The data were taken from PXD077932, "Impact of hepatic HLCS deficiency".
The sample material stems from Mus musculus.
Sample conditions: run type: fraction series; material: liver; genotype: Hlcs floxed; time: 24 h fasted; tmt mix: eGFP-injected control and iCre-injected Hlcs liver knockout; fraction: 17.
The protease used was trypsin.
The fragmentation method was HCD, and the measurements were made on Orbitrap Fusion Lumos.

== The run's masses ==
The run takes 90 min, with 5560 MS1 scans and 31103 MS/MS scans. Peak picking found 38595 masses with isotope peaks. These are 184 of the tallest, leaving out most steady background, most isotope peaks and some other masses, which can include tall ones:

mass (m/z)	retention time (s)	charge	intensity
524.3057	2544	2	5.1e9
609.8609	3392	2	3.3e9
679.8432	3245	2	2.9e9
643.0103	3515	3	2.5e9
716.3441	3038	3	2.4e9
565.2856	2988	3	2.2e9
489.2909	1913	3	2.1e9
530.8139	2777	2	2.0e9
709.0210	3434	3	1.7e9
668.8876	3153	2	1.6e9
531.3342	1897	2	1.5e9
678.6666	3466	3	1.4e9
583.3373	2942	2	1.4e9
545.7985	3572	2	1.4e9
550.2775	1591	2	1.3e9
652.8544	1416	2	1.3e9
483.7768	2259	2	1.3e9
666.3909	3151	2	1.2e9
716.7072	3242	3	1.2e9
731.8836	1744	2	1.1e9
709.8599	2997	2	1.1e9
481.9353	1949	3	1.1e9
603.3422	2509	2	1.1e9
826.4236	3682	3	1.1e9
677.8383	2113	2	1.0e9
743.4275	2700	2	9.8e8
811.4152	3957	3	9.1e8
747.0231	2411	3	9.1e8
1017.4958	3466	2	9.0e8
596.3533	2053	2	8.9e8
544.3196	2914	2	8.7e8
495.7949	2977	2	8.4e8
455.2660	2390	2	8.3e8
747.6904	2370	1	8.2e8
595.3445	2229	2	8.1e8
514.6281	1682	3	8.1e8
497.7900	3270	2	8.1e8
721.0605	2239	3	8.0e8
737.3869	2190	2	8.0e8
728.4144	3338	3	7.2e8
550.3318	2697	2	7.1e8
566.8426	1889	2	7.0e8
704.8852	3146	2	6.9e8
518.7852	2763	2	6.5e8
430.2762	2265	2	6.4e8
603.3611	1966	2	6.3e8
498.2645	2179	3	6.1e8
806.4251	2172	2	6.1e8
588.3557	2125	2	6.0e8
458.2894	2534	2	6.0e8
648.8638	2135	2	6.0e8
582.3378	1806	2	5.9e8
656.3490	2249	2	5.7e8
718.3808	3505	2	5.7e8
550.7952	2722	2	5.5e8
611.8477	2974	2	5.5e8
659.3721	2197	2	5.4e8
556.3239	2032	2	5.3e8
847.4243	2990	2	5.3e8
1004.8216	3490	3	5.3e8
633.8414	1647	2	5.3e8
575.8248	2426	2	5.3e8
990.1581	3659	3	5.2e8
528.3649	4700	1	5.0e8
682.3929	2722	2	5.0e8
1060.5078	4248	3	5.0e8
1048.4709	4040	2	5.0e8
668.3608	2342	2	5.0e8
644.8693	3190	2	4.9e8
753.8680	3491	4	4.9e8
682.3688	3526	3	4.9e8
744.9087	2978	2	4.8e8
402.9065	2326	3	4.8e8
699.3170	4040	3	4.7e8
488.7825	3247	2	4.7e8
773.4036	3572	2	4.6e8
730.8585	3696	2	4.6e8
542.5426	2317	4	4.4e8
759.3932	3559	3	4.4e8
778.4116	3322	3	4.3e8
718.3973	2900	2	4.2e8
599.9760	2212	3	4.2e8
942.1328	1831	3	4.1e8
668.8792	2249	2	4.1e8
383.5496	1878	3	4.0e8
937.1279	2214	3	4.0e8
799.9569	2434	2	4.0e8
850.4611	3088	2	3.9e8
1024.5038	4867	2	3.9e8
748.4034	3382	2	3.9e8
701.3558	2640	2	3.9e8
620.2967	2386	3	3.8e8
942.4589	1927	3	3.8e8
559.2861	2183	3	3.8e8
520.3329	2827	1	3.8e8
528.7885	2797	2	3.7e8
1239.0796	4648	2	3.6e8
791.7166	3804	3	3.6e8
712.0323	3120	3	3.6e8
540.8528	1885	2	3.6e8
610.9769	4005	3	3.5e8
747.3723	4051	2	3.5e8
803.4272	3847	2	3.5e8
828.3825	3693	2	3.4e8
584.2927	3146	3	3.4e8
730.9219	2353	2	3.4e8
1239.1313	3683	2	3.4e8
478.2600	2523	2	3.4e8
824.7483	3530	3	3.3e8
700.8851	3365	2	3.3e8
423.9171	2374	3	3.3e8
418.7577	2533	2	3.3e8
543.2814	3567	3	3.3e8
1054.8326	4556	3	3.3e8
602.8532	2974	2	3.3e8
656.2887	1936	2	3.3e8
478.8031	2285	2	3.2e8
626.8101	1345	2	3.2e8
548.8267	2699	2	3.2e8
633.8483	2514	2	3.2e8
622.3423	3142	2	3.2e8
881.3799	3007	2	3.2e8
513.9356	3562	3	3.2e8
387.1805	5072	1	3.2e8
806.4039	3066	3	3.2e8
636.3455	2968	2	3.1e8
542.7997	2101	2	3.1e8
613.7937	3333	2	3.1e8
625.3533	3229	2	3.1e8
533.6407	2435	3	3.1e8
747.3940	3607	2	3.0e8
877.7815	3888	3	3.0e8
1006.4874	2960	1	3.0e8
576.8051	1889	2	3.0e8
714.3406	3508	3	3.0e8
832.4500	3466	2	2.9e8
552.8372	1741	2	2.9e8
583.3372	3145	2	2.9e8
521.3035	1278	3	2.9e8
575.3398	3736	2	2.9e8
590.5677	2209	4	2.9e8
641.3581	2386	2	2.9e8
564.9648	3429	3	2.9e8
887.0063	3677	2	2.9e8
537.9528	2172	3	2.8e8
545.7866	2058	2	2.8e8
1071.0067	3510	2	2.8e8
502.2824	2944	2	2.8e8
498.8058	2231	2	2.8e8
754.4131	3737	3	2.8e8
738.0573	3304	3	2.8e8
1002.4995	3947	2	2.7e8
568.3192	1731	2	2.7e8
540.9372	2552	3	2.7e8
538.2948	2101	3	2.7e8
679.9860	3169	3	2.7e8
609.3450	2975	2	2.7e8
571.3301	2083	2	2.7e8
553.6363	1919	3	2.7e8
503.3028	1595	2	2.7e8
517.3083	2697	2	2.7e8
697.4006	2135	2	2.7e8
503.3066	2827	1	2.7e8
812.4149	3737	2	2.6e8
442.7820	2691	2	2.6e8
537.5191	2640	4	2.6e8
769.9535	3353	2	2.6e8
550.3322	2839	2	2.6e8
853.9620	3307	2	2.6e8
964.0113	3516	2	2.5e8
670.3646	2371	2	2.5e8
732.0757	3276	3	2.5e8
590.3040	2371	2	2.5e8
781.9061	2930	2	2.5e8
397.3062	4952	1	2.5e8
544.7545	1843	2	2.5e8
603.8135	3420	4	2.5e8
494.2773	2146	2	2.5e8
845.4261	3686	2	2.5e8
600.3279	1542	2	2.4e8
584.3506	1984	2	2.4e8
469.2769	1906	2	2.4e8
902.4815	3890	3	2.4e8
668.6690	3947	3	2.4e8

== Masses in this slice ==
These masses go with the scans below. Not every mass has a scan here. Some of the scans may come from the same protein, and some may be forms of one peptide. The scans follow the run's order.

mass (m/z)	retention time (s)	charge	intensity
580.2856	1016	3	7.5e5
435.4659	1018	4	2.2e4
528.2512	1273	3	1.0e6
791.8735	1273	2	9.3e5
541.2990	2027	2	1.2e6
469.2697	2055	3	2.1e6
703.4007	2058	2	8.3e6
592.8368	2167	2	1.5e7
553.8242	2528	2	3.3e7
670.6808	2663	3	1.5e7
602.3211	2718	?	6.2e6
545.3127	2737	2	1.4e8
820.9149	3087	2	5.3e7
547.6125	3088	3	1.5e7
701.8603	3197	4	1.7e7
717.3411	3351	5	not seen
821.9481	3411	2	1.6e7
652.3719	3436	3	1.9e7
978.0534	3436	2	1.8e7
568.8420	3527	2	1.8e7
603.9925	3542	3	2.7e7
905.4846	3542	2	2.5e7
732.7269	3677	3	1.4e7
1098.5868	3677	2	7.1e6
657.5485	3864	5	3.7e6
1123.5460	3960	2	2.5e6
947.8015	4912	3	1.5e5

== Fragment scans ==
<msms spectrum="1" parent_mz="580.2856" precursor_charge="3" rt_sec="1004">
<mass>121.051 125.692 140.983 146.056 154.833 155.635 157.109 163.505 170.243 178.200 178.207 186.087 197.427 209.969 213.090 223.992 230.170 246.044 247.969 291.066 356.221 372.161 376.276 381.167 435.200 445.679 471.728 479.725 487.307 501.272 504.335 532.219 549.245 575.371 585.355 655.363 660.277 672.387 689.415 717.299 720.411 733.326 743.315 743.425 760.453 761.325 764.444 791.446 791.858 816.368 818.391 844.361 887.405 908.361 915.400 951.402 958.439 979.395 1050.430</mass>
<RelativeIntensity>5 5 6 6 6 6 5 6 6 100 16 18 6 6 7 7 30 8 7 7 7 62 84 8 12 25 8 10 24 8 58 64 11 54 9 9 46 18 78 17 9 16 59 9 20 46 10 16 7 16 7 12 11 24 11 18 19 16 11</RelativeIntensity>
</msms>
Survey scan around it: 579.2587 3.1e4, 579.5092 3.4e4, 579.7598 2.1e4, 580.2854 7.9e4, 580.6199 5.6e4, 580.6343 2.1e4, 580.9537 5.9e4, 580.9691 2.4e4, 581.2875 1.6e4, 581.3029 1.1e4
Sequence: REMDQTM(+15.99)AANAQK(+229.16) [99%]
Protein: UMP-CMP kinase (Cmpk1, Q9DBP5)
Assignments: {"376.276": "y1", "689.415": "y4", "532.219": "b4", "372.161": "b6-18(2+)", "743.315": "b6-18", "504.335": "y2", "575.371": "y3", "660.277": "b5", "761.325": "b6", "230.170": "intact tag", "445.679": "b7-18(2+)", "908.361": "b7", "487.307": "y2-17", "760.453": "y5", "186.087": "int(AN)", "672.387": "y4-17", "951.402": "a8", "979.395": "b8", "733.326": "a6", "844.361": "b7-64", "915.400": "b8-64", "1050.430": "b9", "743.425": "y5-17", "381.167": "b6(2+)"}

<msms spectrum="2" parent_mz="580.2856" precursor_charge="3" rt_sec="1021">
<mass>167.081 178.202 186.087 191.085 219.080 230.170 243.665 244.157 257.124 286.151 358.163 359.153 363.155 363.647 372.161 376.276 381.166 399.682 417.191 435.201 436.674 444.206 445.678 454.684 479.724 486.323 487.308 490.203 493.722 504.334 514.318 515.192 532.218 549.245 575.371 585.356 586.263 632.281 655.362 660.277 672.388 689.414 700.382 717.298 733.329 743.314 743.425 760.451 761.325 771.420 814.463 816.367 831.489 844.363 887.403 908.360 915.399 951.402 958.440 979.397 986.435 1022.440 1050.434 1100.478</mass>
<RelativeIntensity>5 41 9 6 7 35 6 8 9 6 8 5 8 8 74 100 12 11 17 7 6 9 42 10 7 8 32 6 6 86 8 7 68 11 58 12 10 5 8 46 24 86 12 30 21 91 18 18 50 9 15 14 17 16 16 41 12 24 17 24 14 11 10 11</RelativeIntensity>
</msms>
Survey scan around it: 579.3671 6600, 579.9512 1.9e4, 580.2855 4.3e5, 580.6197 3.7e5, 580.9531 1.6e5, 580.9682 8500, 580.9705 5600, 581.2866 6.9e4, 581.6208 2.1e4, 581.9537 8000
Same precursor as scan 1 and at about the same time. The peaks in common include that scan's b7, b8, b9, y1, y2, y3, y4 and y5.
Sequence: REMDQTM(+15.99)AANAQK(+229.16) [99%]
Protein: UMP-CMP kinase (Cmpk1, Q9DBP5)
Assignments: {"376.276": "y1", "743.314": "b6-18", "689.414": "y4", "504.334": "y2", "372.161": "b6-18(2+)", "532.218": "b4", "575.371": "y3", "761.325": "b6", "660.277": "b5", "445.678": "b7-18(2+)", "908.360": "b7", "230.170": "intact tag", "487.308": "y2-17", "979.397": "b8", "951.402": "a8", "672.388": "y4-17", "733.329": "a6", "743.425": "y5-17", "760.451": "y5", "831.489": "y6", "417.191": "b3", "844.363": "b7-64", "814.463": "y6-17", "986.435": "b9-64", "915.399": "b8-64", "381.166": "b6(2+)", "1100.478": "b10-64", "1022.440": "a9", "1050.434": "b9", "454.684": "b7(2+)", "186.087": "int(AN)", "257.124": "int(AAN)", "486.323": "y2-18", "244.157": "y2-17(2+)", "515.192": "b4-17", "219.080": "int(M(+15.99)A)", "191.085": "int(M(+15.99)A-28)", "286.151": "b2", "490.203": "b8(2+)", "632.281": "a5"}

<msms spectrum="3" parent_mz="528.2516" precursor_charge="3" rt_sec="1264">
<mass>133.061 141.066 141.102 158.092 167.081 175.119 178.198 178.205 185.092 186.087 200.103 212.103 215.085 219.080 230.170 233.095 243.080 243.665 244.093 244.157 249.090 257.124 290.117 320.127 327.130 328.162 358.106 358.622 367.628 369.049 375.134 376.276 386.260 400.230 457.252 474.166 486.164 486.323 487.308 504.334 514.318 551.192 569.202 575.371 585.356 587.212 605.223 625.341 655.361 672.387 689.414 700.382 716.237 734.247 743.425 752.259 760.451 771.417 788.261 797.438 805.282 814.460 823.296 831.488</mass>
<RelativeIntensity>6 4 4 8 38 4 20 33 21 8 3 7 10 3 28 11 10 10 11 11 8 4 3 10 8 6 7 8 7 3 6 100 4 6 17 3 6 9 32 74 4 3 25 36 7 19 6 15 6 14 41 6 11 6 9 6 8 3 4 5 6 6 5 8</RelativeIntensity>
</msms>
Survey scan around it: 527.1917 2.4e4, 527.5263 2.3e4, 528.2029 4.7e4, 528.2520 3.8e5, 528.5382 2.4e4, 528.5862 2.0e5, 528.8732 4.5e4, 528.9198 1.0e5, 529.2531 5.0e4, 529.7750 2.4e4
Relative to scan 1, this peptide measures about 156.10 Da lighter. Shared peaks include that scan's y1, y2, y3, y4 and y5. Shifted by that mass: that scan's b6 to 605.223 (b5 here), b7 to 752.259 (b6 here), b8 to 823.296 (b7 here).
Sequence: EMDQTM(+15.99)AANAQK(+229.16) [99%]
Protein: UMP-CMP kinase (Cmpk1, Q9DBP5)
Assignments: {"376.276": "y1", "504.334": "y2", "689.414": "y4", "575.371": "y3", "487.308": "y2-17", "230.170": "intact tag", "587.212": "b5-18", "672.387": "y4-17", "233.095": "a2", "244.157": "y2-17(2+)", "244.093": "int(DQ)", "243.080": "b2-18", "320.127": "int(TM(+15.99)A)", "743.425": "y5-17", "486.323": "y2-18", "186.087": "int(AN)", "249.090": "int(TM(+15.99))", "158.092": "int(AN-28)", "831.488": "y6", "760.451": "y5", "358.106": "b3-18", "375.134": "int(MDQ)", "486.164": "b4-18", "814.460": "y6-17", "605.223": "b5", "734.247": "b6-18", "328.162": "int(AANA)", "752.259": "b6", "805.282": "b7-18", "823.296": "b7", "257.124": "int(AAN)", "200.103": "int(AQ)", "290.117": "int(M(+15.99)AA)", "219.080": "int(M(+15.99)A)"}

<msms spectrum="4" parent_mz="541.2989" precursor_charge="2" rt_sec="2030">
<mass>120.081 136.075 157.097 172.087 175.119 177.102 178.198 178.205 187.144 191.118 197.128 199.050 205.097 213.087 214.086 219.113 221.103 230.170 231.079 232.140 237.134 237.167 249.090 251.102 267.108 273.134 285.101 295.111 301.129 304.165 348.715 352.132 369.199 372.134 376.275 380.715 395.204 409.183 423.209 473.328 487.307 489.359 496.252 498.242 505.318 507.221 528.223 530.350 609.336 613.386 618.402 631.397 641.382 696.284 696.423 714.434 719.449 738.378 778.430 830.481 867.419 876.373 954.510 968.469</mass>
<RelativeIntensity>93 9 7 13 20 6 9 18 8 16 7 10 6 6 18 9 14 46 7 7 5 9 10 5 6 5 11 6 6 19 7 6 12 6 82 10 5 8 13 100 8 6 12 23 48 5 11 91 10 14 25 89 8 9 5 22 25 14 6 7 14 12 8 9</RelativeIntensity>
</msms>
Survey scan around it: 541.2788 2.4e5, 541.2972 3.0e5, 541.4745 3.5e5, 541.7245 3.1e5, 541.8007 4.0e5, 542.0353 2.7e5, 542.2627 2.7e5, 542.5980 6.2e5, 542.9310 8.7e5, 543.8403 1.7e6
Sequence: VGFM(+15.99)TGPK(+229.16) [99%]
Protein: Kynurenine/alpha-aminoadipate aminotransferase, mitochondrial (Aadat, Q9WVM8)
Assignments: {"473.328": "y2", "120.081": "Imm-F", "530.350": "y3", "631.397": "y4", "376.275": "y1", "230.170": "intact tag", "714.434": "y5-64", "304.165": "b3", "613.386": "y4-18", "249.090": "int(M(+15.99)T)", "380.715": "y5-18(2+)", "157.097": "b2", "231.079": "int(M(+15.99)T-18)", "778.430": "y5", "352.132": "int(GFM(+15.99))", "205.097": "int(GF)", "177.102": "int(GF-28)", "295.111": "int(FM(+15.99))"}

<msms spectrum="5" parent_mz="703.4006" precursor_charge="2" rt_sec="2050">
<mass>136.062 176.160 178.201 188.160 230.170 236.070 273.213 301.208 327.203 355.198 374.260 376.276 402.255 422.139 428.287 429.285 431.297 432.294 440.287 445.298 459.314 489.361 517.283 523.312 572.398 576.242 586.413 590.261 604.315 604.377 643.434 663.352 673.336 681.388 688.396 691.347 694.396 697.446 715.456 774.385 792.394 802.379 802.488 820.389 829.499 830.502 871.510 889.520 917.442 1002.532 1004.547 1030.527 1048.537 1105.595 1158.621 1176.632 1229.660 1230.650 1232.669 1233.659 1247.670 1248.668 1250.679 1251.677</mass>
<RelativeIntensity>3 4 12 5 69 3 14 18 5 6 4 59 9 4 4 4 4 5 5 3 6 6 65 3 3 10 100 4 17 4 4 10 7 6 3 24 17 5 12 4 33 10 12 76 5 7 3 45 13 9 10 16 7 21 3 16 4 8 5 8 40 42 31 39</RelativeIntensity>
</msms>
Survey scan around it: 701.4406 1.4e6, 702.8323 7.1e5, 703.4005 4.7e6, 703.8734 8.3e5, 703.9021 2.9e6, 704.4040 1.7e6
Sequence: (+229.16)-ATDSSEPLK(+229.16) [99%]
Protein: CCA tRNA nucleotidyltransferase 1, mitochondrial (Trnt1, Q8K1J6)
Assignments: {"586.413": "y3", "820.389": "b6", "230.170": "intact tag", "517.283": "b3", "376.276": "y1", "889.520": "y6", "792.394": "a6", "691.347": "b5", "1105.595": "y8", "301.208": "b1", "694.396": "parent-18(2+)", "604.315": "b4", "1030.527": "b8", "273.213": "a1", "917.442": "b7", "802.488": "y5", "715.456": "y4", "1004.547": "y7", "802.379": "b6-18", "663.352": "a5", "402.255": "b2", "1002.532": "a8", "673.336": "b5-18", "489.361": "y2", "697.446": "y4-18", "374.260": "a2", "871.510": "y6-18"}

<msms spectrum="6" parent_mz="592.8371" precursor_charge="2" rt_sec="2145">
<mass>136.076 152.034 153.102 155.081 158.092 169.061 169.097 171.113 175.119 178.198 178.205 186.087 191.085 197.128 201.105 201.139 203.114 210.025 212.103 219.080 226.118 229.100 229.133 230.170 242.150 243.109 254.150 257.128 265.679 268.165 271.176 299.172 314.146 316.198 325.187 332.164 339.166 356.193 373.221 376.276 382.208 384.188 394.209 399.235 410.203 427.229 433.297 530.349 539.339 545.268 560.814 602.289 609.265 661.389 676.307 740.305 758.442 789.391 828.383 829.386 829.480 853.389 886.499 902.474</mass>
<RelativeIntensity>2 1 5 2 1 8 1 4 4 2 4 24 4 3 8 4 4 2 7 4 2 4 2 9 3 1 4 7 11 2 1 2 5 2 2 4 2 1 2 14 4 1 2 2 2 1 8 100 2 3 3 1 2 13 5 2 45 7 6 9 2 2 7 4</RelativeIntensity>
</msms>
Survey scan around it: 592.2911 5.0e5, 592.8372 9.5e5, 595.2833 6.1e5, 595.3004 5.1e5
Sequence: GQIGAPMPGK(+229.16) [99%]
Protein: Pyruvate carboxylase, mitochondrial (Pc, Q05920)
Assignments: {"530.349": "y3", "758.442": "y5", "186.087": "b2", "376.276": "y1", "661.389": "y4", "230.170": "intact tag", "169.061": "b2-17", "433.297": "y2", "201.105": "int(PM-28)", "886.499": "y7", "171.113": "int(IG)", "229.100": "int(PM)", "242.150": "int(QI)", "399.235": "a5", "155.081": "int(PG)", "339.166": "b4-17", "410.203": "b5-17", "299.172": "b3", "829.480": "y6", "226.118": "int(GAP)", "271.176": "a3", "158.092": "a2", "427.229": "b5", "356.193": "b4", "169.097": "int(AP)"}

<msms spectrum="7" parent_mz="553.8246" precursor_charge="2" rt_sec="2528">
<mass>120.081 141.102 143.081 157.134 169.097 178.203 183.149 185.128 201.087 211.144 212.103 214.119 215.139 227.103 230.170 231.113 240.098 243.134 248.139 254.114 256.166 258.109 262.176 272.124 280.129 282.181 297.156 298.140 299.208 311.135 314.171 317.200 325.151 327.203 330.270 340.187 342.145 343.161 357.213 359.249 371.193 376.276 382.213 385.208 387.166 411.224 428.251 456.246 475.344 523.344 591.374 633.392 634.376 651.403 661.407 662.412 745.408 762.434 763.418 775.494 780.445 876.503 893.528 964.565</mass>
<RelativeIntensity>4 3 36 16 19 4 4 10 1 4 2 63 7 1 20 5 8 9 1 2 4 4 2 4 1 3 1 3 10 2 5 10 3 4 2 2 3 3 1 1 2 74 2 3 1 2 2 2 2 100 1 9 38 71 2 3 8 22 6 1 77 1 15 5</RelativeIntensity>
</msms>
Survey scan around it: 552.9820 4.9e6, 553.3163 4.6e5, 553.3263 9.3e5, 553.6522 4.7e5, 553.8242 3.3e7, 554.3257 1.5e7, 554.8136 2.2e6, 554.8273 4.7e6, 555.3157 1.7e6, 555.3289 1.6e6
Sequence: AAALEQFK(+229.16) [99%]
Protein: NAD(P) transhydrogenase, mitochondrial (Nnt, Q61941)
Assignments: {"523.344": "y2", "780.445": "y4", "376.276": "y1", "651.403": "y3", "214.119": "b3", "634.376": "y3-17", "143.081": "b2", "762.434": "y4-18", "230.170": "intact tag", "157.134": "int(AL-28)", "893.528": "y5", "185.128": "int(AL)", "299.208": "a4", "243.134": "int(LE)", "633.392": "y3-18", "240.098": "int(EQ-18)", "215.139": "int(LE-28)", "763.418": "y4-17", "314.171": "int(ALE)", "964.565": "y6", "327.203": "b4", "256.166": "int(AAL)", "120.081": "Imm-F", "258.109": "int(EQ)", "385.208": "int(AALE)", "371.193": "int(LEQ)", "382.213": "y4-17(2+)", "428.251": "a5", "456.246": "b5", "876.503": "y5-17", "359.249": "y1-17"}

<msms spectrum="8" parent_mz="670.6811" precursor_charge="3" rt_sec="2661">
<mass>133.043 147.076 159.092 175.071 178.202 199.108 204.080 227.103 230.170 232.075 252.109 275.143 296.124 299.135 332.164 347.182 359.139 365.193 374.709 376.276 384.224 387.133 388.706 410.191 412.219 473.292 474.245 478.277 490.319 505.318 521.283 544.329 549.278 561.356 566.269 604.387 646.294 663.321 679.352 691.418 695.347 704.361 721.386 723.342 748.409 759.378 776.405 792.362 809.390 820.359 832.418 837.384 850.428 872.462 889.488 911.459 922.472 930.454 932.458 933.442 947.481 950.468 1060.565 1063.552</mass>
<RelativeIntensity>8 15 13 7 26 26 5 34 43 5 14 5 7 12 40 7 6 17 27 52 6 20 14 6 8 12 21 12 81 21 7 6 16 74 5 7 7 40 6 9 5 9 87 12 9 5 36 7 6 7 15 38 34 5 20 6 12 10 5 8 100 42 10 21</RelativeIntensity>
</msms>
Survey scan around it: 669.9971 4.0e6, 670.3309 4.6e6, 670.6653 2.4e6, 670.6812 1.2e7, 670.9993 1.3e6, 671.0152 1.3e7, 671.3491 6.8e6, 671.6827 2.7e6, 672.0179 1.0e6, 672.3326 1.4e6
Sequence: SSPSNIHNILPEC(+57.02)ANK(+229.16) [99%]
Protein: Ras GTPase-activating-like protein IQGAP2 (Iqgap2, Q3UQ44)
Assignments: {"947.481": "y6", "721.386": "y4", "490.319": "y2", "561.356": "y3", "376.276": "y1", "230.170": "intact tag", "950.468": "b9", "663.321": "int(PSNIHN)", "837.384": "b8", "227.103": "int(PE)", "850.428": "y5", "199.108": "int(PE-28)", "1063.552": "b10", "474.245": "y6(2+)", "387.133": "int(PEC(+57.02))", "365.193": "int(NIH)", "549.278": "int(PSNIH)", "147.076": "a2", "832.418": "y5-18", "252.109": "int(HN)", "723.342": "b7", "478.277": "int(IHNI)", "299.135": "int(PSN)", "922.472": "a9", "473.292": "y2-17", "930.454": "y6-17", "1060.565": "y7", "704.361": "y4-17", "933.442": "b9-17", "412.219": "int(PSNI)", "133.043": "Imm-C(cam)", "175.071": "b2", "820.359": "b8-17", "809.390": "a8", "410.191": "b8-18(2+)", "544.329": "y3-17", "695.347": "a7", "204.080": "int(C(+57.02)A-28)", "932.458": "b9-18", "232.075": "int(C(+57.02)A)"}

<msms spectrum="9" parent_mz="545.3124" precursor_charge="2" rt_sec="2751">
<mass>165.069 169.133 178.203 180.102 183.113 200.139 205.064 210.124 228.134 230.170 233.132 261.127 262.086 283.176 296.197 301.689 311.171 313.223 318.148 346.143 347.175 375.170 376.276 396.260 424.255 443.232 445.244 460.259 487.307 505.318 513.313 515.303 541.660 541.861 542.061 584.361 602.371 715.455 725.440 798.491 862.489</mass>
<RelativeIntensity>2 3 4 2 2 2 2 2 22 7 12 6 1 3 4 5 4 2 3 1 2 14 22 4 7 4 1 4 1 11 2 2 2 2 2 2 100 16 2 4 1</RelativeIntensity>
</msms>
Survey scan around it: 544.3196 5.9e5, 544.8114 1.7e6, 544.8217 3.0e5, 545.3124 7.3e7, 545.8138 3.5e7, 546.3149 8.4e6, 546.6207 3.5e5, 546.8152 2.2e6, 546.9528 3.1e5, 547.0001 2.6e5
Sequence: GGIM(+15.99)LPEK(+229.16) [99%]
Protein: 10 kDa heat shock protein, mitochondrial (Hspe1, Q64433)
Assignments: {"602.371": "y3", "376.276": "y1", "228.134": "b3", "715.455": "y4", "375.170": "b4", "233.132": "int(IM(+15.99)-28)", "505.318": "y2", "424.255": "b5-64", "230.170": "intact tag", "261.127": "int(IM(+15.99))", "311.171": "b4-64", "798.491": "y5-64", "318.148": "int(GIM(+15.99))", "584.361": "y3-18", "200.139": "a3", "347.175": "a4", "210.124": "b3-18", "513.313": "parent-64(2+)", "487.307": "y2-18", "862.489": "y5"}

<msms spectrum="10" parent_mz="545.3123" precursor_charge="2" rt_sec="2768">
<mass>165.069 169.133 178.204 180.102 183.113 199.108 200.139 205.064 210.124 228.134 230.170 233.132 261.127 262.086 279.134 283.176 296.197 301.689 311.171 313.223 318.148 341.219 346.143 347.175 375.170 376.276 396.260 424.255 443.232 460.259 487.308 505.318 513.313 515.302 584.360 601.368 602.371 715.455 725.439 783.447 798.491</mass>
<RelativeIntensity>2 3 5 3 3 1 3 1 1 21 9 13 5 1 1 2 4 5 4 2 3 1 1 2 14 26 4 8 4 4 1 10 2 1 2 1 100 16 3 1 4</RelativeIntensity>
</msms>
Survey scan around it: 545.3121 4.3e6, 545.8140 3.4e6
The same precursor as scan 9 and at about the same time. Shared peaks include that scan's b3, b4, y1, y2, y3 and y4.
Sequence: GGIM(+15.99)LPEK(+229.16) [99%]
Protein: 10 kDa heat shock protein, mitochondrial (Hspe1, Q64433)
Assignments: {"602.371": "y3", "376.276": "y1", "228.134": "b3", "715.455": "y4", "375.170": "b4", "233.132": "int(IM(+15.99)-28)", "505.318": "y2", "230.170": "intact tag", "424.255": "b5-64", "261.127": "int(IM(+15.99))", "798.491": "y5-64", "311.171": "b4-64", "200.139": "a3", "318.148": "int(GIM(+15.99))", "584.360": "y3-18", "347.175": "a4", "513.313": "parent-64(2+)", "210.124": "b3-18", "487.308": "y2-18"}

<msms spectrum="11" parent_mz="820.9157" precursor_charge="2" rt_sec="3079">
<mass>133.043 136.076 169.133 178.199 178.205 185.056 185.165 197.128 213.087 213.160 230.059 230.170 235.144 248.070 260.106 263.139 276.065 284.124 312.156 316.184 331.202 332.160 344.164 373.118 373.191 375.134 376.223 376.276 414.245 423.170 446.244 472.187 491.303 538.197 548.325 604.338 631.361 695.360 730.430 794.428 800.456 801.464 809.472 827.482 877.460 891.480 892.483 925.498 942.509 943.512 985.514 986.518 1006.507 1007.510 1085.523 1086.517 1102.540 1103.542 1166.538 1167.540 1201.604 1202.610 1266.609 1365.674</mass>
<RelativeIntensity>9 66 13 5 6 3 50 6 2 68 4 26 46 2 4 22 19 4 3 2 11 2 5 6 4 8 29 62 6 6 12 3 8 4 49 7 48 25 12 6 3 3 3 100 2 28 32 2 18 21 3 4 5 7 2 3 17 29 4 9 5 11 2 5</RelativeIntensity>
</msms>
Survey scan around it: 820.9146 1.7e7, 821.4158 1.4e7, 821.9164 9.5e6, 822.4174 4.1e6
Sequence: LVYVC(+57.02)DPVM(+15.99)GDK(+229.16) [99%]
Protein: Pyridoxal kinase (Pdxk, Q8K183)
Assignments: {"827.482": "y6-64", "213.160": "b2", "136.076": "Imm-Y", "376.276": "y1", "185.165": "a2", "548.325": "y3", "631.361": "y4-64", "235.144": "int(VY-28)", "892.483": "y6 13C", "376.223": "b3", "891.480": "y6", "230.170": "intact tag", "695.360": "y4", "263.139": "int(VY)", "943.512": "y7-64 13C", "276.065": "int(C(+57.02)D)", "942.509": "y7-64", "1102.540": "y8-64", "169.133": "int(PV-28)", "730.430": "y5-64", "446.244": "y6(2+)", "133.043": "Imm-C(cam)", "491.303": "y2", "375.134": "int(VC(+57.02)D)", "197.128": "int(PV)", "414.245": "y6-64(2+)", "794.428": "y5", "423.170": "int(YVC(+57.02))", "373.118": "int(C(+57.02)DP)", "344.164": "int(PVM(+15.99))", "1006.507": "y7", "1201.604": "y9-64", "1166.538": "y8", "260.106": "int(VC(+57.02))", "538.197": "int(YVC(+57.02)D)", "312.156": "int(DPV)", "472.187": "int(VC(+57.02)DP)", "213.087": "int(DP)", "248.070": "int(C(+57.02)D-28)"}

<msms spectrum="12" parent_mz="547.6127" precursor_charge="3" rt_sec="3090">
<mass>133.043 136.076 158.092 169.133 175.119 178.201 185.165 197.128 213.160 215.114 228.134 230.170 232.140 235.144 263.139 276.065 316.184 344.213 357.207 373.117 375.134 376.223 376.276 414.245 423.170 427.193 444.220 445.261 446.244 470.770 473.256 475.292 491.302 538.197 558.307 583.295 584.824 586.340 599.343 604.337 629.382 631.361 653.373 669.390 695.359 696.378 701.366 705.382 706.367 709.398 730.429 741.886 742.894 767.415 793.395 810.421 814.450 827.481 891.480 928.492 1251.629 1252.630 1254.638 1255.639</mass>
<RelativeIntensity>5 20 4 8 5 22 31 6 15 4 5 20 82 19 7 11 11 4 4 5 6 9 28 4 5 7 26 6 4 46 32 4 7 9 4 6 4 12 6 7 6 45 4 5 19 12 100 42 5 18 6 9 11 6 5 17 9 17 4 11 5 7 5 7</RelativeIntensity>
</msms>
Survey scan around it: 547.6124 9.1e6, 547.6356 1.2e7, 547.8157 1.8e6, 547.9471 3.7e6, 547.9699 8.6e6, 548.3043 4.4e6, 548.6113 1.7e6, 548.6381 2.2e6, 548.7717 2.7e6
The same neutral mass as scan 11, at another charge and at about the same time. Recurring here: scan 11's b2, b3, y1, y2, y4, y6 and y6(2+).
Sequence: LVYVC(+57.02)DPVM(+15.99)GDK(+229.16) [85%] / other [15%]
Protein: Pyridoxal kinase (Pdxk, Q8K183)
Assignments: {"631.361": "y4-64", "185.165": "a2", "376.276": "y1", "230.170": "intact tag", "136.076": "Imm-Y", "695.359": "y4", "827.481": "y6-64", "213.160": "b2", "376.223": "b3", "491.302": "y2", "730.429": "y5-64", "133.043": "Imm-C(cam)", "891.480": "y6", "414.245": "y6-64(2+)", "446.244": "y6(2+)", "475.292": "b4"}

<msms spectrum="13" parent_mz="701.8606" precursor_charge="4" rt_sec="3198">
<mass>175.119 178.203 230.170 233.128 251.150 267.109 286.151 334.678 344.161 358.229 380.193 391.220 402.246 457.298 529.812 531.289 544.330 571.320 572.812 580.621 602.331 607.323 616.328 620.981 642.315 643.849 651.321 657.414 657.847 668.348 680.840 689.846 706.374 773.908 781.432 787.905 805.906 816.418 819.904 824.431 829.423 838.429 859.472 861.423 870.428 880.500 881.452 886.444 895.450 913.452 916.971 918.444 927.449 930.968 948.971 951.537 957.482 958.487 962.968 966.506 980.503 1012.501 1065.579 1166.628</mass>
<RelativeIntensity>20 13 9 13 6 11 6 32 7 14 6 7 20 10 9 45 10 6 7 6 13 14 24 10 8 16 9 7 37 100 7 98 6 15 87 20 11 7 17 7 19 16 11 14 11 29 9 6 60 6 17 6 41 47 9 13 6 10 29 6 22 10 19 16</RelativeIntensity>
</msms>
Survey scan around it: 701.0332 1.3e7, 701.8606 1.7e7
Sequence: (+229.16)-QVSLSDRESM(+15.99)PYTNAVIHEVQR [99%]
Protein: Cytochrome P450 2J5 (Cyp2j5, O54749)
Assignments: {"668.348": "y5", "689.846": "b10(2+)", "781.432": "y6", "531.289": "y4", "927.449": "b14(2+)", "334.678": "y5(2+)", "962.968": "b15(2+)", "880.500": "y7", "616.328": "b9(2+)", "175.119": "y1", "402.246": "y3", "1065.579": "y9", "819.904": "b12(2+)", "1166.628": "y10", "607.323": "b9-18(2+)", "358.229": "b1", "861.423": "b13-18(2+)", "951.537": "y8", "870.428": "b13(2+)", "267.109": "int(HE)", "859.472": "b6", "544.330": "b3", "1012.501": "b16(2+)", "457.298": "b2", "651.321": "y5-17", "230.170": "intact tag", "572.812": "b8(2+)", "657.414": "b4", "391.220": "y6(2+)", "680.840": "b10-18(2+)", "380.193": "int(IHE)", "918.444": "b14-18(2+)", "251.150": "int(IH)", "286.151": "y2-17"}

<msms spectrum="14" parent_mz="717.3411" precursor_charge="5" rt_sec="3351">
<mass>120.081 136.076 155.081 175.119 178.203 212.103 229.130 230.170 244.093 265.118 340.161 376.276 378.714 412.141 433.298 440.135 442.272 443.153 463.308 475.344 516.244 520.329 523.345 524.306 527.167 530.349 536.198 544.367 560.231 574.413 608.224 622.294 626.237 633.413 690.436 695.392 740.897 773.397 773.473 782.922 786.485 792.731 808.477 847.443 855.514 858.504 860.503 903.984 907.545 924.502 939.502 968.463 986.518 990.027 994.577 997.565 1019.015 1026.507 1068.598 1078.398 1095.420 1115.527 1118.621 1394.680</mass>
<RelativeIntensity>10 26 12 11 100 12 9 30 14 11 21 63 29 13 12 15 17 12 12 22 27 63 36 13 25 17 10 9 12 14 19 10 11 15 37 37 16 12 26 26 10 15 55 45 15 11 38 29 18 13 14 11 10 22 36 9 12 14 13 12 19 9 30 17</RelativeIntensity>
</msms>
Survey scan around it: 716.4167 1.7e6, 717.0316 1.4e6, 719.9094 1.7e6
Sequence: SGNSDVYENEIPGGQYTNLHFQAHSM(+15.99)GLGSK(+229.16) [90%]
Protein: Pyruvate carboxylase, mitochondrial (Pc, Q05920)
Assignments: {"376.276": "y1", "520.329": "y3", "860.503": "y7-64", "690.436": "y5", "230.170": "intact tag", "136.076": "Imm-Y", "773.473": "y6-64", "340.161": "int(PGGQ)", "1095.420": "b10", "633.413": "y4", "1068.598": "y9-64", "924.502": "y7", "560.231": "b6", "463.308": "y2", "1078.398": "b10-17", "212.103": "int(PGG)", "443.153": "b5-18", "120.081": "Imm-F", "536.198": "int(YENE)", "997.565": "y8-64"}

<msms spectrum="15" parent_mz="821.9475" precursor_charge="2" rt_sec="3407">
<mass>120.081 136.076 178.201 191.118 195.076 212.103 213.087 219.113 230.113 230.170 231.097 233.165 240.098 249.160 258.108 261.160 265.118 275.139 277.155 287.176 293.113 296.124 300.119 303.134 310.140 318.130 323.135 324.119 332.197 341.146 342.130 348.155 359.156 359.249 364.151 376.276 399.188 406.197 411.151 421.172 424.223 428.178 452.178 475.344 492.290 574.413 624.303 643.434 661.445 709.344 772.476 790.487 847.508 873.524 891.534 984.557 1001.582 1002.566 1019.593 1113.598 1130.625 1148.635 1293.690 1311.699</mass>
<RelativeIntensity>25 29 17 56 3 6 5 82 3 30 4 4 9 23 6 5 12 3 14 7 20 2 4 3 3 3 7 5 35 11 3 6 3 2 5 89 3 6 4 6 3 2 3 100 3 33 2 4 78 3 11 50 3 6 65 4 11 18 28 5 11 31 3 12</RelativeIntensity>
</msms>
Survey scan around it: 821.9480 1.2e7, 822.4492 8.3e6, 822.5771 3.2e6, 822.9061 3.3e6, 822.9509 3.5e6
Sequence: AFLYEQTESVVK(+229.16) [99%]
Protein: Ras GTPase-activating-like protein IQGAP2 (Iqgap2, Q3UQ44)
Assignments: {"475.344": "y2", "376.276": "y1", "219.113": "b2", "661.445": "y4", "891.534": "y6", "191.118": "a2", "790.487": "y5", "332.197": "b3", "574.413": "y3", "1148.635": "y8", "230.170": "intact tag", "136.076": "Imm-Y", "1019.593": "y7", "120.081": "Imm-F", "249.160": "int(LY-28)", "293.113": "int(YE)", "1002.566": "y7-17", "277.155": "int(LY)", "265.118": "int(YE-28)", "1311.699": "y9", "772.476": "y5-18", "1130.625": "y8-18", "341.146": "int(EQT-18)", "1001.582": "y7-18", "240.098": "int(EQ-18)", "421.172": "int(YEQ)", "873.524": "y6-18", "406.197": "int(LYE)", "212.103": "int(QT-18)", "258.108": "int(EQ)", "261.160": "int(FL)", "213.087": "int(TE-18)", "233.165": "int(FL-28)", "300.119": "int(TES-18)", "643.434": "y4-18", "231.097": "int(TE)", "230.113": "int(QT)", "318.130": "int(TES)", "424.223": "int(FLY)", "359.156": "int(EQT)", "1293.690": "y9-18", "624.303": "b5", "359.249": "y1-17"}

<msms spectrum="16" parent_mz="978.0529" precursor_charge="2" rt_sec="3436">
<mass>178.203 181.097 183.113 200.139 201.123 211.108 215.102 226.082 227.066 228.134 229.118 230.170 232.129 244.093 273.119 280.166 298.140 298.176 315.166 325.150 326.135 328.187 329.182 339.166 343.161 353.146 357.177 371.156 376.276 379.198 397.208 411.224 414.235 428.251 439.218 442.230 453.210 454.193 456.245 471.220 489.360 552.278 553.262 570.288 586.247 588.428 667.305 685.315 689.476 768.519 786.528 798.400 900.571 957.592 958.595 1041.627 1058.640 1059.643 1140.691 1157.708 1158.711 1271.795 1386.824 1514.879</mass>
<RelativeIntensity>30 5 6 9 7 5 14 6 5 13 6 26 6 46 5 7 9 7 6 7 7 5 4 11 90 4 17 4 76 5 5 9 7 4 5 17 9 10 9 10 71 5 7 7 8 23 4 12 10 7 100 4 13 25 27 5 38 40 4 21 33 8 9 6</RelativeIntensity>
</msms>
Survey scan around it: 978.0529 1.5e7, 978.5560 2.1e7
Sequence: VDQVQDIVTGNPTVIK(+229.16) [99%]
Protein: Ras GTPase-activating-like protein IQGAP2 (Iqgap2, Q3UQ44)
Assignments: {"786.528": "y5", "343.161": "b3", "376.276": "y1", "489.360": "y2", "244.093": "int(DQ)", "1059.643": "y8 13C", "1058.640": "y8", "958.595": "y7 13C", "230.170": "intact tag", "957.592": "y7", "588.428": "y3", "1157.708": "y9", "357.177": "int(QDI)", "442.230": "b4", "215.102": "b2", "900.571": "y6", "228.134": "int(QV)", "685.315": "b6", "689.476": "y4", "471.220": "int(DQVQ)", "456.245": "int(VQDI)", "200.139": "int(QV-28)", "201.123": "int(VT)", "768.519": "y5-18", "570.288": "b5", "325.150": "b3-18", "326.135": "b3-17", "414.235": "a4", "553.262": "b5-17", "298.176": "int(PTV)", "280.166": "int(PTV-18)", "315.166": "a3", "183.113": "int(VT-18)", "229.118": "int(DI)", "328.187": "int(DIV)", "552.278": "b5-18", "273.119": "int(TGN)", "667.305": "b6-18", "1140.691": "y9-17", "798.400": "b7"}

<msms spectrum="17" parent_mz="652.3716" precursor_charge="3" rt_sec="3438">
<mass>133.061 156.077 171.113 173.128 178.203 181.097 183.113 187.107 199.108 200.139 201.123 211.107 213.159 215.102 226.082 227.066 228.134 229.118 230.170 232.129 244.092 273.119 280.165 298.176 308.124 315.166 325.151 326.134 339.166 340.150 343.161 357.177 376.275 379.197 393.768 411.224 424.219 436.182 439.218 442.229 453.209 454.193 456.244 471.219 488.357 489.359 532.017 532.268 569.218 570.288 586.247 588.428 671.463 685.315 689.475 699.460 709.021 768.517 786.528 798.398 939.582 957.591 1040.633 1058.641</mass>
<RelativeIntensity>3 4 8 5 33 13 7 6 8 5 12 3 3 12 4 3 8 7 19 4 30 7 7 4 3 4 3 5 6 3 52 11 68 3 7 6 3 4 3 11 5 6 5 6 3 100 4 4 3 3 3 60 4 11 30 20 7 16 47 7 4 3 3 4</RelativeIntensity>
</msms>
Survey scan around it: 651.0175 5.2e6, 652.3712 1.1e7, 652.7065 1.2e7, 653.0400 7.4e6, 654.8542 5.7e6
The same neutral mass as scan 16, at another charge and at about the same time. Recurring here: scan 16's b7, y1, y2, y3, y4, y5, y7 and y8.
Sequence: VDQVQDIVTGNPTVIK(+229.16) [99%]
Protein: Ras GTPase-activating-like protein IQGAP2 (Iqgap2, Q3UQ44)
Assignments: {"489.359": "y2", "376.275": "y1", "588.428": "y3", "343.161": "b3", "786.528": "y5", "689.475": "y4", "244.092": "int(DQ)", "230.170": "intact tag", "768.517": "y5-18", "181.097": "int(PT-18)", "201.123": "int(VT)", "215.102": "b2", "442.229": "b4", "357.177": "int(QDI)", "685.315": "b6", "228.134": "int(QV)", "199.108": "int(PT)", "171.113": "int(PT-28)", "393.768": "y5(2+)", "273.119": "int(TGN)", "280.165": "int(PTV-18)", "798.398": "b7", "183.113": "int(VT-18)", "229.118": "int(DI)", "471.219": "int(DQVQ)", "187.107": "a2", "456.244": "int(VQDI)", "200.139": "int(QV-28)", "173.128": "int(VT-28)", "326.134": "b3-17", "1058.641": "y8", "671.463": "y4-18", "939.582": "y7-18", "298.176": "int(PTV)", "315.166": "a3", "325.151": "b3-18", "570.288": "b5", "1040.633": "y8-18", "213.159": "int(IV)", "424.219": "b4-18", "957.591": "y7"}

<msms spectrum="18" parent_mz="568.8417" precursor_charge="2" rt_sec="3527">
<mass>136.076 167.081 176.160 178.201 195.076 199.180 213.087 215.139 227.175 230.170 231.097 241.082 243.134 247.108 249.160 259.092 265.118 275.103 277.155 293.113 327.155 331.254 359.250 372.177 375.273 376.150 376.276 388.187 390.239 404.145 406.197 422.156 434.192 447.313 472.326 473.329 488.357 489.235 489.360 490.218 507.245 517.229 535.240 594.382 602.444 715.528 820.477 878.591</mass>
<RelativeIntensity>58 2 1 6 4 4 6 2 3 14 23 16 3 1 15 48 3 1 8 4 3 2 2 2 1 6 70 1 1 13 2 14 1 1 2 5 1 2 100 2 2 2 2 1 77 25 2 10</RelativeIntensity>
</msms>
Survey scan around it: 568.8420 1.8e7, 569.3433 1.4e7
Sequence: EEYLLLK(+229.16) [98%]
Protein: Ras GTPase-activating-like protein IQGAP2 (Iqgap2, Q3UQ44)
Assignments: {"489.360": "y2", "602.444": "y3", "376.276": "y1", "136.076": "Imm-Y", "259.092": "b2", "715.528": "y4", "231.097": "a2", "241.082": "b2-18", "249.160": "int(YL-28)", "230.170": "intact tag", "422.156": "b3", "404.145": "b3-18", "878.591": "y5", "277.155": "int(YL)", "199.180": "int(LL-28)", "293.113": "int(EY)", "265.118": "int(EY-28)", "227.175": "int(LL)", "359.250": "y1-17", "406.197": "int(EYL)", "535.240": "b4", "517.229": "b4-18", "507.245": "a4", "275.103": "int(EY-18)", "390.239": "int(YLL)", "388.187": "int(EYL-18)"}

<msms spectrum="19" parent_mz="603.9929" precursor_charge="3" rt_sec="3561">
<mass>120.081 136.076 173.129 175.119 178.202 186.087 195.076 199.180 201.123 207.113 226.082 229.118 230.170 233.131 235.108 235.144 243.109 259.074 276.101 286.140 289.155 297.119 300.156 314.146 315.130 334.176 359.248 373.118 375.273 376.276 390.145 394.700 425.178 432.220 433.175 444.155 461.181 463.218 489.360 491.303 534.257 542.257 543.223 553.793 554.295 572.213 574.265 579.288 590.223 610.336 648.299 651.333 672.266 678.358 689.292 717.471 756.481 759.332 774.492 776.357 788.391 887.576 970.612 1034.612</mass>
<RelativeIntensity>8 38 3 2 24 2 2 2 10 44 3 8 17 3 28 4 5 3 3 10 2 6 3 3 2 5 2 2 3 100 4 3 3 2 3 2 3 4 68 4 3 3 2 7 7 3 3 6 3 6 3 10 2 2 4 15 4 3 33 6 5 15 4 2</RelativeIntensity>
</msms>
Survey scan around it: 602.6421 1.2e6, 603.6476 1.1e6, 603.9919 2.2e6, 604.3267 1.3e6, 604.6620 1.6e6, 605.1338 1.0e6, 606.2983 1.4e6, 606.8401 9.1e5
Sequence: AYVEANQM(+15.99)LGDLIK(+229.16) [99%]
Protein: Pyruvate carboxylase, mitochondrial (Pc, Q05920)
Assignments: {"376.276": "y1", "489.360": "y2", "207.113": "a2", "136.076": "Imm-Y", "774.492": "y5", "235.108": "b2", "230.170": "intact tag", "717.471": "y4", "887.576": "y6", "286.140": "int(LGD)", "201.123": "int(VE-28)", "229.118": "int(VE)", "776.357": "b7", "297.119": "int(EAN-18)", "334.176": "b3", "243.109": "int(NQ)", "390.145": "int(NQM(+15.99))", "756.481": "y5-18", "970.612": "y7-64", "463.218": "b4", "314.146": "int(ANQ)", "461.181": "int(ANQM(+15.99))", "433.175": "int(M(+15.99)LGD)", "759.332": "b7-17", "276.101": "int(QM(+15.99))", "300.156": "int(VEA)", "648.299": "b6", "534.257": "b5", "1034.612": "y7", "186.087": "int(AN)", "315.130": "int(EAN)", "359.248": "y1-17"}

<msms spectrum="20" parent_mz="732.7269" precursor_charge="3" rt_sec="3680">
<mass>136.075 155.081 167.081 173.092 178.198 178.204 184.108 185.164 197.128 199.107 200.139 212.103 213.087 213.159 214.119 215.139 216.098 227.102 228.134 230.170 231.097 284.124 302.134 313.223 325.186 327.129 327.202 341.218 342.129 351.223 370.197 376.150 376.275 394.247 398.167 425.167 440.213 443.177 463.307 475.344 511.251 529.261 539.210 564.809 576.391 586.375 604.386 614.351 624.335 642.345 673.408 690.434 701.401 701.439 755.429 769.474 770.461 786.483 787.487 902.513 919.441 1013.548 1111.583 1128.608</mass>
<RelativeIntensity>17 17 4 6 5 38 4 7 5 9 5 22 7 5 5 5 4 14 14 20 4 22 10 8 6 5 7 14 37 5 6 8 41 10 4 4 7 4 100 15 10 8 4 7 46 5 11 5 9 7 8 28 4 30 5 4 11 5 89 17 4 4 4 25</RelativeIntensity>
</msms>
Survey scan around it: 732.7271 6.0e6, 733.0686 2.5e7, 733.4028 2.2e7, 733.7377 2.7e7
Sequence: LPYDVTTEQALTYPEVK(+229.16) [85%] / other [15%]
Protein: Ras GTPase-activating-like protein IQGAP2 (Iqgap2, Q3UQ44)
Assignments: {"376.275": "y1", "701.439": "y4", "230.170": "intact tag", "136.075": "Imm-Y", "475.344": "y2", "604.386": "y3", "351.223": "y4(2+)", "586.375": "y3-18", "919.441": "b8"}

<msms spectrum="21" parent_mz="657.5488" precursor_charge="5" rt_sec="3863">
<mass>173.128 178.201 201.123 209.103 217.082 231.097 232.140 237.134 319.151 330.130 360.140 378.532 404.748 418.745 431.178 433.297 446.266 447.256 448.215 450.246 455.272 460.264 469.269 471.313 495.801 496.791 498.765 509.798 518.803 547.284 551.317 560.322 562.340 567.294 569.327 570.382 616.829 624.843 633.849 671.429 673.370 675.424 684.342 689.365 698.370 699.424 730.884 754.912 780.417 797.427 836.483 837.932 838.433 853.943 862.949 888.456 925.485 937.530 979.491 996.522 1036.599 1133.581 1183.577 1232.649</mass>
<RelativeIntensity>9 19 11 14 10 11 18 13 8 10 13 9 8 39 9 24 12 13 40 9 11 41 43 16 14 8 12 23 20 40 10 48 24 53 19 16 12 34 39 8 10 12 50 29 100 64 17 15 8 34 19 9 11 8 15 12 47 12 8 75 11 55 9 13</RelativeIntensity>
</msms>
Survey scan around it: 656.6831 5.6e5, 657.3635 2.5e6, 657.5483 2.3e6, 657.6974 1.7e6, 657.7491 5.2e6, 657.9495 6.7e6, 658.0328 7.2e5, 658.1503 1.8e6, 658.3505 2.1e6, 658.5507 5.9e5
Sequence: (+229.16)-LQVEHTVTEEITDVDLVHAQIHVSEGR [99%]
Protein: Pyruvate carboxylase, mitochondrial (Pc, Q05920)
Assignments: {"698.370": "b10(2+)", "996.522": "y9", "699.424": "b4", "1133.581": "y10", "567.294": "y10(2+)", "684.342": "y6", "560.322": "b8-18(2+)", "925.485": "y8", "469.269": "b6(2+)", "460.264": "b6-18(2+)", "547.284": "y5", "448.215": "y4", "418.745": "b5(2+)", "633.849": "b9(2+)", "624.843": "b9-18(2+)", "797.427": "y7", "689.365": "b10-18(2+)", "509.798": "b7-18(2+)", "518.803": "b7(2+)", "836.483": "b5", "569.327": "b8(2+)", "232.140": "y2", "730.884": "y13(2+)", "471.313": "b2", "570.382": "b3", "754.912": "b11(2+)", "862.949": "b13(2+)", "209.103": "int(HA)", "360.140": "int(TEE)", "1232.649": "y11", "237.134": "int(VH)", "498.765": "y9(2+)", "888.456": "y16(2+)", "937.530": "b6", "616.829": "y11(2+)", "231.097": "int(TE)", "201.123": "int(TV)", "838.433": "y15(2+) 13C", "1036.599": "b7", "673.370": "y12(2+)", "330.130": "int(DVD)", "217.082": "int(TD)", "837.932": "y15(2+)", "173.128": "int(TV-28)", "450.246": "int(HAQI)", "378.532": "y10(3+)", "431.178": "int(TDVD)", "853.943": "b13-18(2+)", "780.417": "y14(2+)", "671.429": "a4", "979.491": "y9-17"}

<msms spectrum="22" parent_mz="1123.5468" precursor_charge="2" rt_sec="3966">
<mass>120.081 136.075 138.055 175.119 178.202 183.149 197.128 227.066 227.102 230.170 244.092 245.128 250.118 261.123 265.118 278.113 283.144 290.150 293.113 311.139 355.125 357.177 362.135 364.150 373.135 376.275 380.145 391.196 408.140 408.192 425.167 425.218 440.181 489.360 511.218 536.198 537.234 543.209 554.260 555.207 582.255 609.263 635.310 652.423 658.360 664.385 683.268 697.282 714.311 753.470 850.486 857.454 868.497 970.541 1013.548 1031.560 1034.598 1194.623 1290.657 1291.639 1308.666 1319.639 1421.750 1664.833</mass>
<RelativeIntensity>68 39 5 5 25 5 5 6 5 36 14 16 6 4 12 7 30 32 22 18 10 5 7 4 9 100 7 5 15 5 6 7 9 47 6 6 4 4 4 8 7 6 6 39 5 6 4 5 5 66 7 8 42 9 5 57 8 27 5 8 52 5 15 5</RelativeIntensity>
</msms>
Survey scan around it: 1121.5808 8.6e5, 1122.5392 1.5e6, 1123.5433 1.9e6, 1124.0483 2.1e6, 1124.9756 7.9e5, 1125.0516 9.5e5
Sequence: AAFYEDQINYYDTYIK(+229.16) [99%]
Protein: Ras GTPase-activating-like protein IQGAP2 (Iqgap2, Q3UQ44)
Assignments: {"376.275": "y1", "120.081": "Imm-F", "753.470": "y4", "1031.560": "y6", "1308.666": "y8", "489.360": "y2", "868.497": "y5", "652.423": "y3", "136.075": "Imm-Y", "230.170": "intact tag", "290.150": "b3", "283.144": "int(FY-28)", "1194.623": "y7", "293.113": "int(YE)", "311.139": "int(FY)", "1421.750": "y9", "408.140": "int(YED)", "244.092": "int(DQ)", "265.118": "int(TY)", "355.125": "int(EDQ-18)", "440.181": "int(FYE)", "373.135": "int(EDQ)", "555.207": "int(FYED)", "1291.639": "y8-17", "850.486": "y5-18", "582.255": "b5", "362.135": "int(YDT-18)", "380.145": "int(YDT)", "278.113": "int(NY)", "511.218": "int(AFYE)", "250.118": "int(NY-28)", "536.198": "int(YEDQ)", "1664.833": "y11", "697.282": "b6", "357.177": "int(DQI)", "391.196": "int(INY)", "1013.548": "y6-18", "1290.657": "y8-18", "543.209": "int(YYDT)", "554.260": "a5"}

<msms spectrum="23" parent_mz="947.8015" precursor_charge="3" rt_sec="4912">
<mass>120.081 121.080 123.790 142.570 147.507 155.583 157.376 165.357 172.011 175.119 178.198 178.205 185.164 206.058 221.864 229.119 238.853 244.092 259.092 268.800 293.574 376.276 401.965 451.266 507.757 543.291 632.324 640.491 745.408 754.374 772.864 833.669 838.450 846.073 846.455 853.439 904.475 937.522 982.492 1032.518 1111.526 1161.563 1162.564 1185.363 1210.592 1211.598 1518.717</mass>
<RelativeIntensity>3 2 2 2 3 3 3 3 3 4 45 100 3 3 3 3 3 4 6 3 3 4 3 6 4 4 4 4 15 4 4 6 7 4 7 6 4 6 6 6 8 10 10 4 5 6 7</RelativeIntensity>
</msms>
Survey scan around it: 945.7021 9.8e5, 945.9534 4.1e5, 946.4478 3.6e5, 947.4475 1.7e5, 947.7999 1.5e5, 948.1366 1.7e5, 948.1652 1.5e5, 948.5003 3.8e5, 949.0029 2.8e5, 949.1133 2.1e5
Sequence: (+229.16)-ESWLTGEEIEDIVEEVTSDYIR [99%]
Protein: Ras GTPase-activating-like protein IQGAP2 (Iqgap2, Q3UQ44)
Assignments: {"745.408": "b4", "1162.564": "b8 13C", "1161.563": "b8", "1111.526": "y9", "846.455": "b5", "1518.717": "b11", "1211.598": "y10 13C", "1032.518": "b7", "853.439": "y7", "451.266": "y3", "982.492": "y8", "1210.592": "y10", "175.119": "y1", "632.324": "b3", "754.374": "y6"}

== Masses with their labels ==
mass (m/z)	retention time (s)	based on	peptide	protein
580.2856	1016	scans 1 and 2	REMDQTM(+15.99)AANAQK(+229.16)	Cmpk1
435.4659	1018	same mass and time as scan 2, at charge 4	REMDQTM(+15.99)AANAQK(+229.16)	Cmpk1
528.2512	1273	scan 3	EMDQTM(+15.99)AANAQK(+229.16)	Cmpk1
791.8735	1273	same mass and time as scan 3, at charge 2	EMDQTM(+15.99)AANAQK(+229.16)	Cmpk1
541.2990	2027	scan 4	VGFM(+15.99)TGPK(+229.16)	Aadat
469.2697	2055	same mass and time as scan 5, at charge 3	(+229.16)-ATDSSEPLK(+229.16)	Trnt1
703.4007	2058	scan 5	(+229.16)-ATDSSEPLK(+229.16)	Trnt1
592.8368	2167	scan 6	GQIGAPMPGK(+229.16)	Pc
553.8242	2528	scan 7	AAALEQFK(+229.16)	Nnt
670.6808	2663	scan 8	SSPSNIHNILPEC(+57.02)ANK(+229.16)	Iqgap2
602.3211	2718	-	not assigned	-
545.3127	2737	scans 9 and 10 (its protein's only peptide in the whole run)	GGIM(+15.99)LPEK(+229.16)	Hspe1 (rests on one peptide)
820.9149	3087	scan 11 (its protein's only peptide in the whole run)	LVYVC(+57.02)DPVM(+15.99)GDK(+229.16)	Pdxk (rests on one peptide)
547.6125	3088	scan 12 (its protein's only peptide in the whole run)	LVYVC(+57.02)DPVM(+15.99)GDK(+229.16)	Pdxk (rests on one peptide)
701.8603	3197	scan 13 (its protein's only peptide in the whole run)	(+229.16)-QVSLSDRESM(+15.99)PYTNAVIHEVQR	Cyp2j5 (rests on one peptide)
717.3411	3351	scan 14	SGNSDVYENEIPGGQYTNLHFQAHSM(+15.99)GLGSK(+229.16)	Pc
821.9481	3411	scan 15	AFLYEQTESVVK(+229.16)	Iqgap2
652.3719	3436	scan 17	VDQVQDIVTGNPTVIK(+229.16)	Iqgap2
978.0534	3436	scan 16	VDQVQDIVTGNPTVIK(+229.16)	Iqgap2
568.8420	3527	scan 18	EEYLLLK(+229.16)	Iqgap2
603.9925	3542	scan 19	AYVEANQM(+15.99)LGDLIK(+229.16)	Pc
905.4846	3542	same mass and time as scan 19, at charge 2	AYVEANQM(+15.99)LGDLIK(+229.16)	Pc
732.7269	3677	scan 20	LPYDVTTEQALTYPEVK(+229.16)	Iqgap2
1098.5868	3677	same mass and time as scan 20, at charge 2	LPYDVTTEQALTYPEVK(+229.16)	Iqgap2
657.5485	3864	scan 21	(+229.16)-LQVEHTVTEEITDVDLVHAQIHVSEGR	Pc
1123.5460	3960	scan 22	AAFYEDQINYYDTYIK(+229.16)	Iqgap2
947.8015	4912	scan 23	(+229.16)-ESWLTGEEIEDIVEEVTSDYIR	Iqgap2

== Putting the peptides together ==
- Scans 1, 2 and 3: 2 peptides of UMP-CMP kinase (Cmpk1, Q9DBP5). These scans cover residues 74-86 of its 196 residues.
- Scans 6, 14, 19 and 21: 4 peptides of Pyruvate carboxylase, mitochondrial (Pc, Q05920). These scans cover residues 329-355, 856-886, 893-906 and 1110-1119 of its 1178 residues.
- Scans 8, 15, 16, 17, 18, 20, 22 and 23: 7 peptides of Ras GTPase-activating-like protein IQGAP2 (Iqgap2, Q3UQ44). These scans cover residues 563-578, 632-653, 685-696, 931-937, 951-966, 1025-1041 and 1432-1447 of its 1575 residues.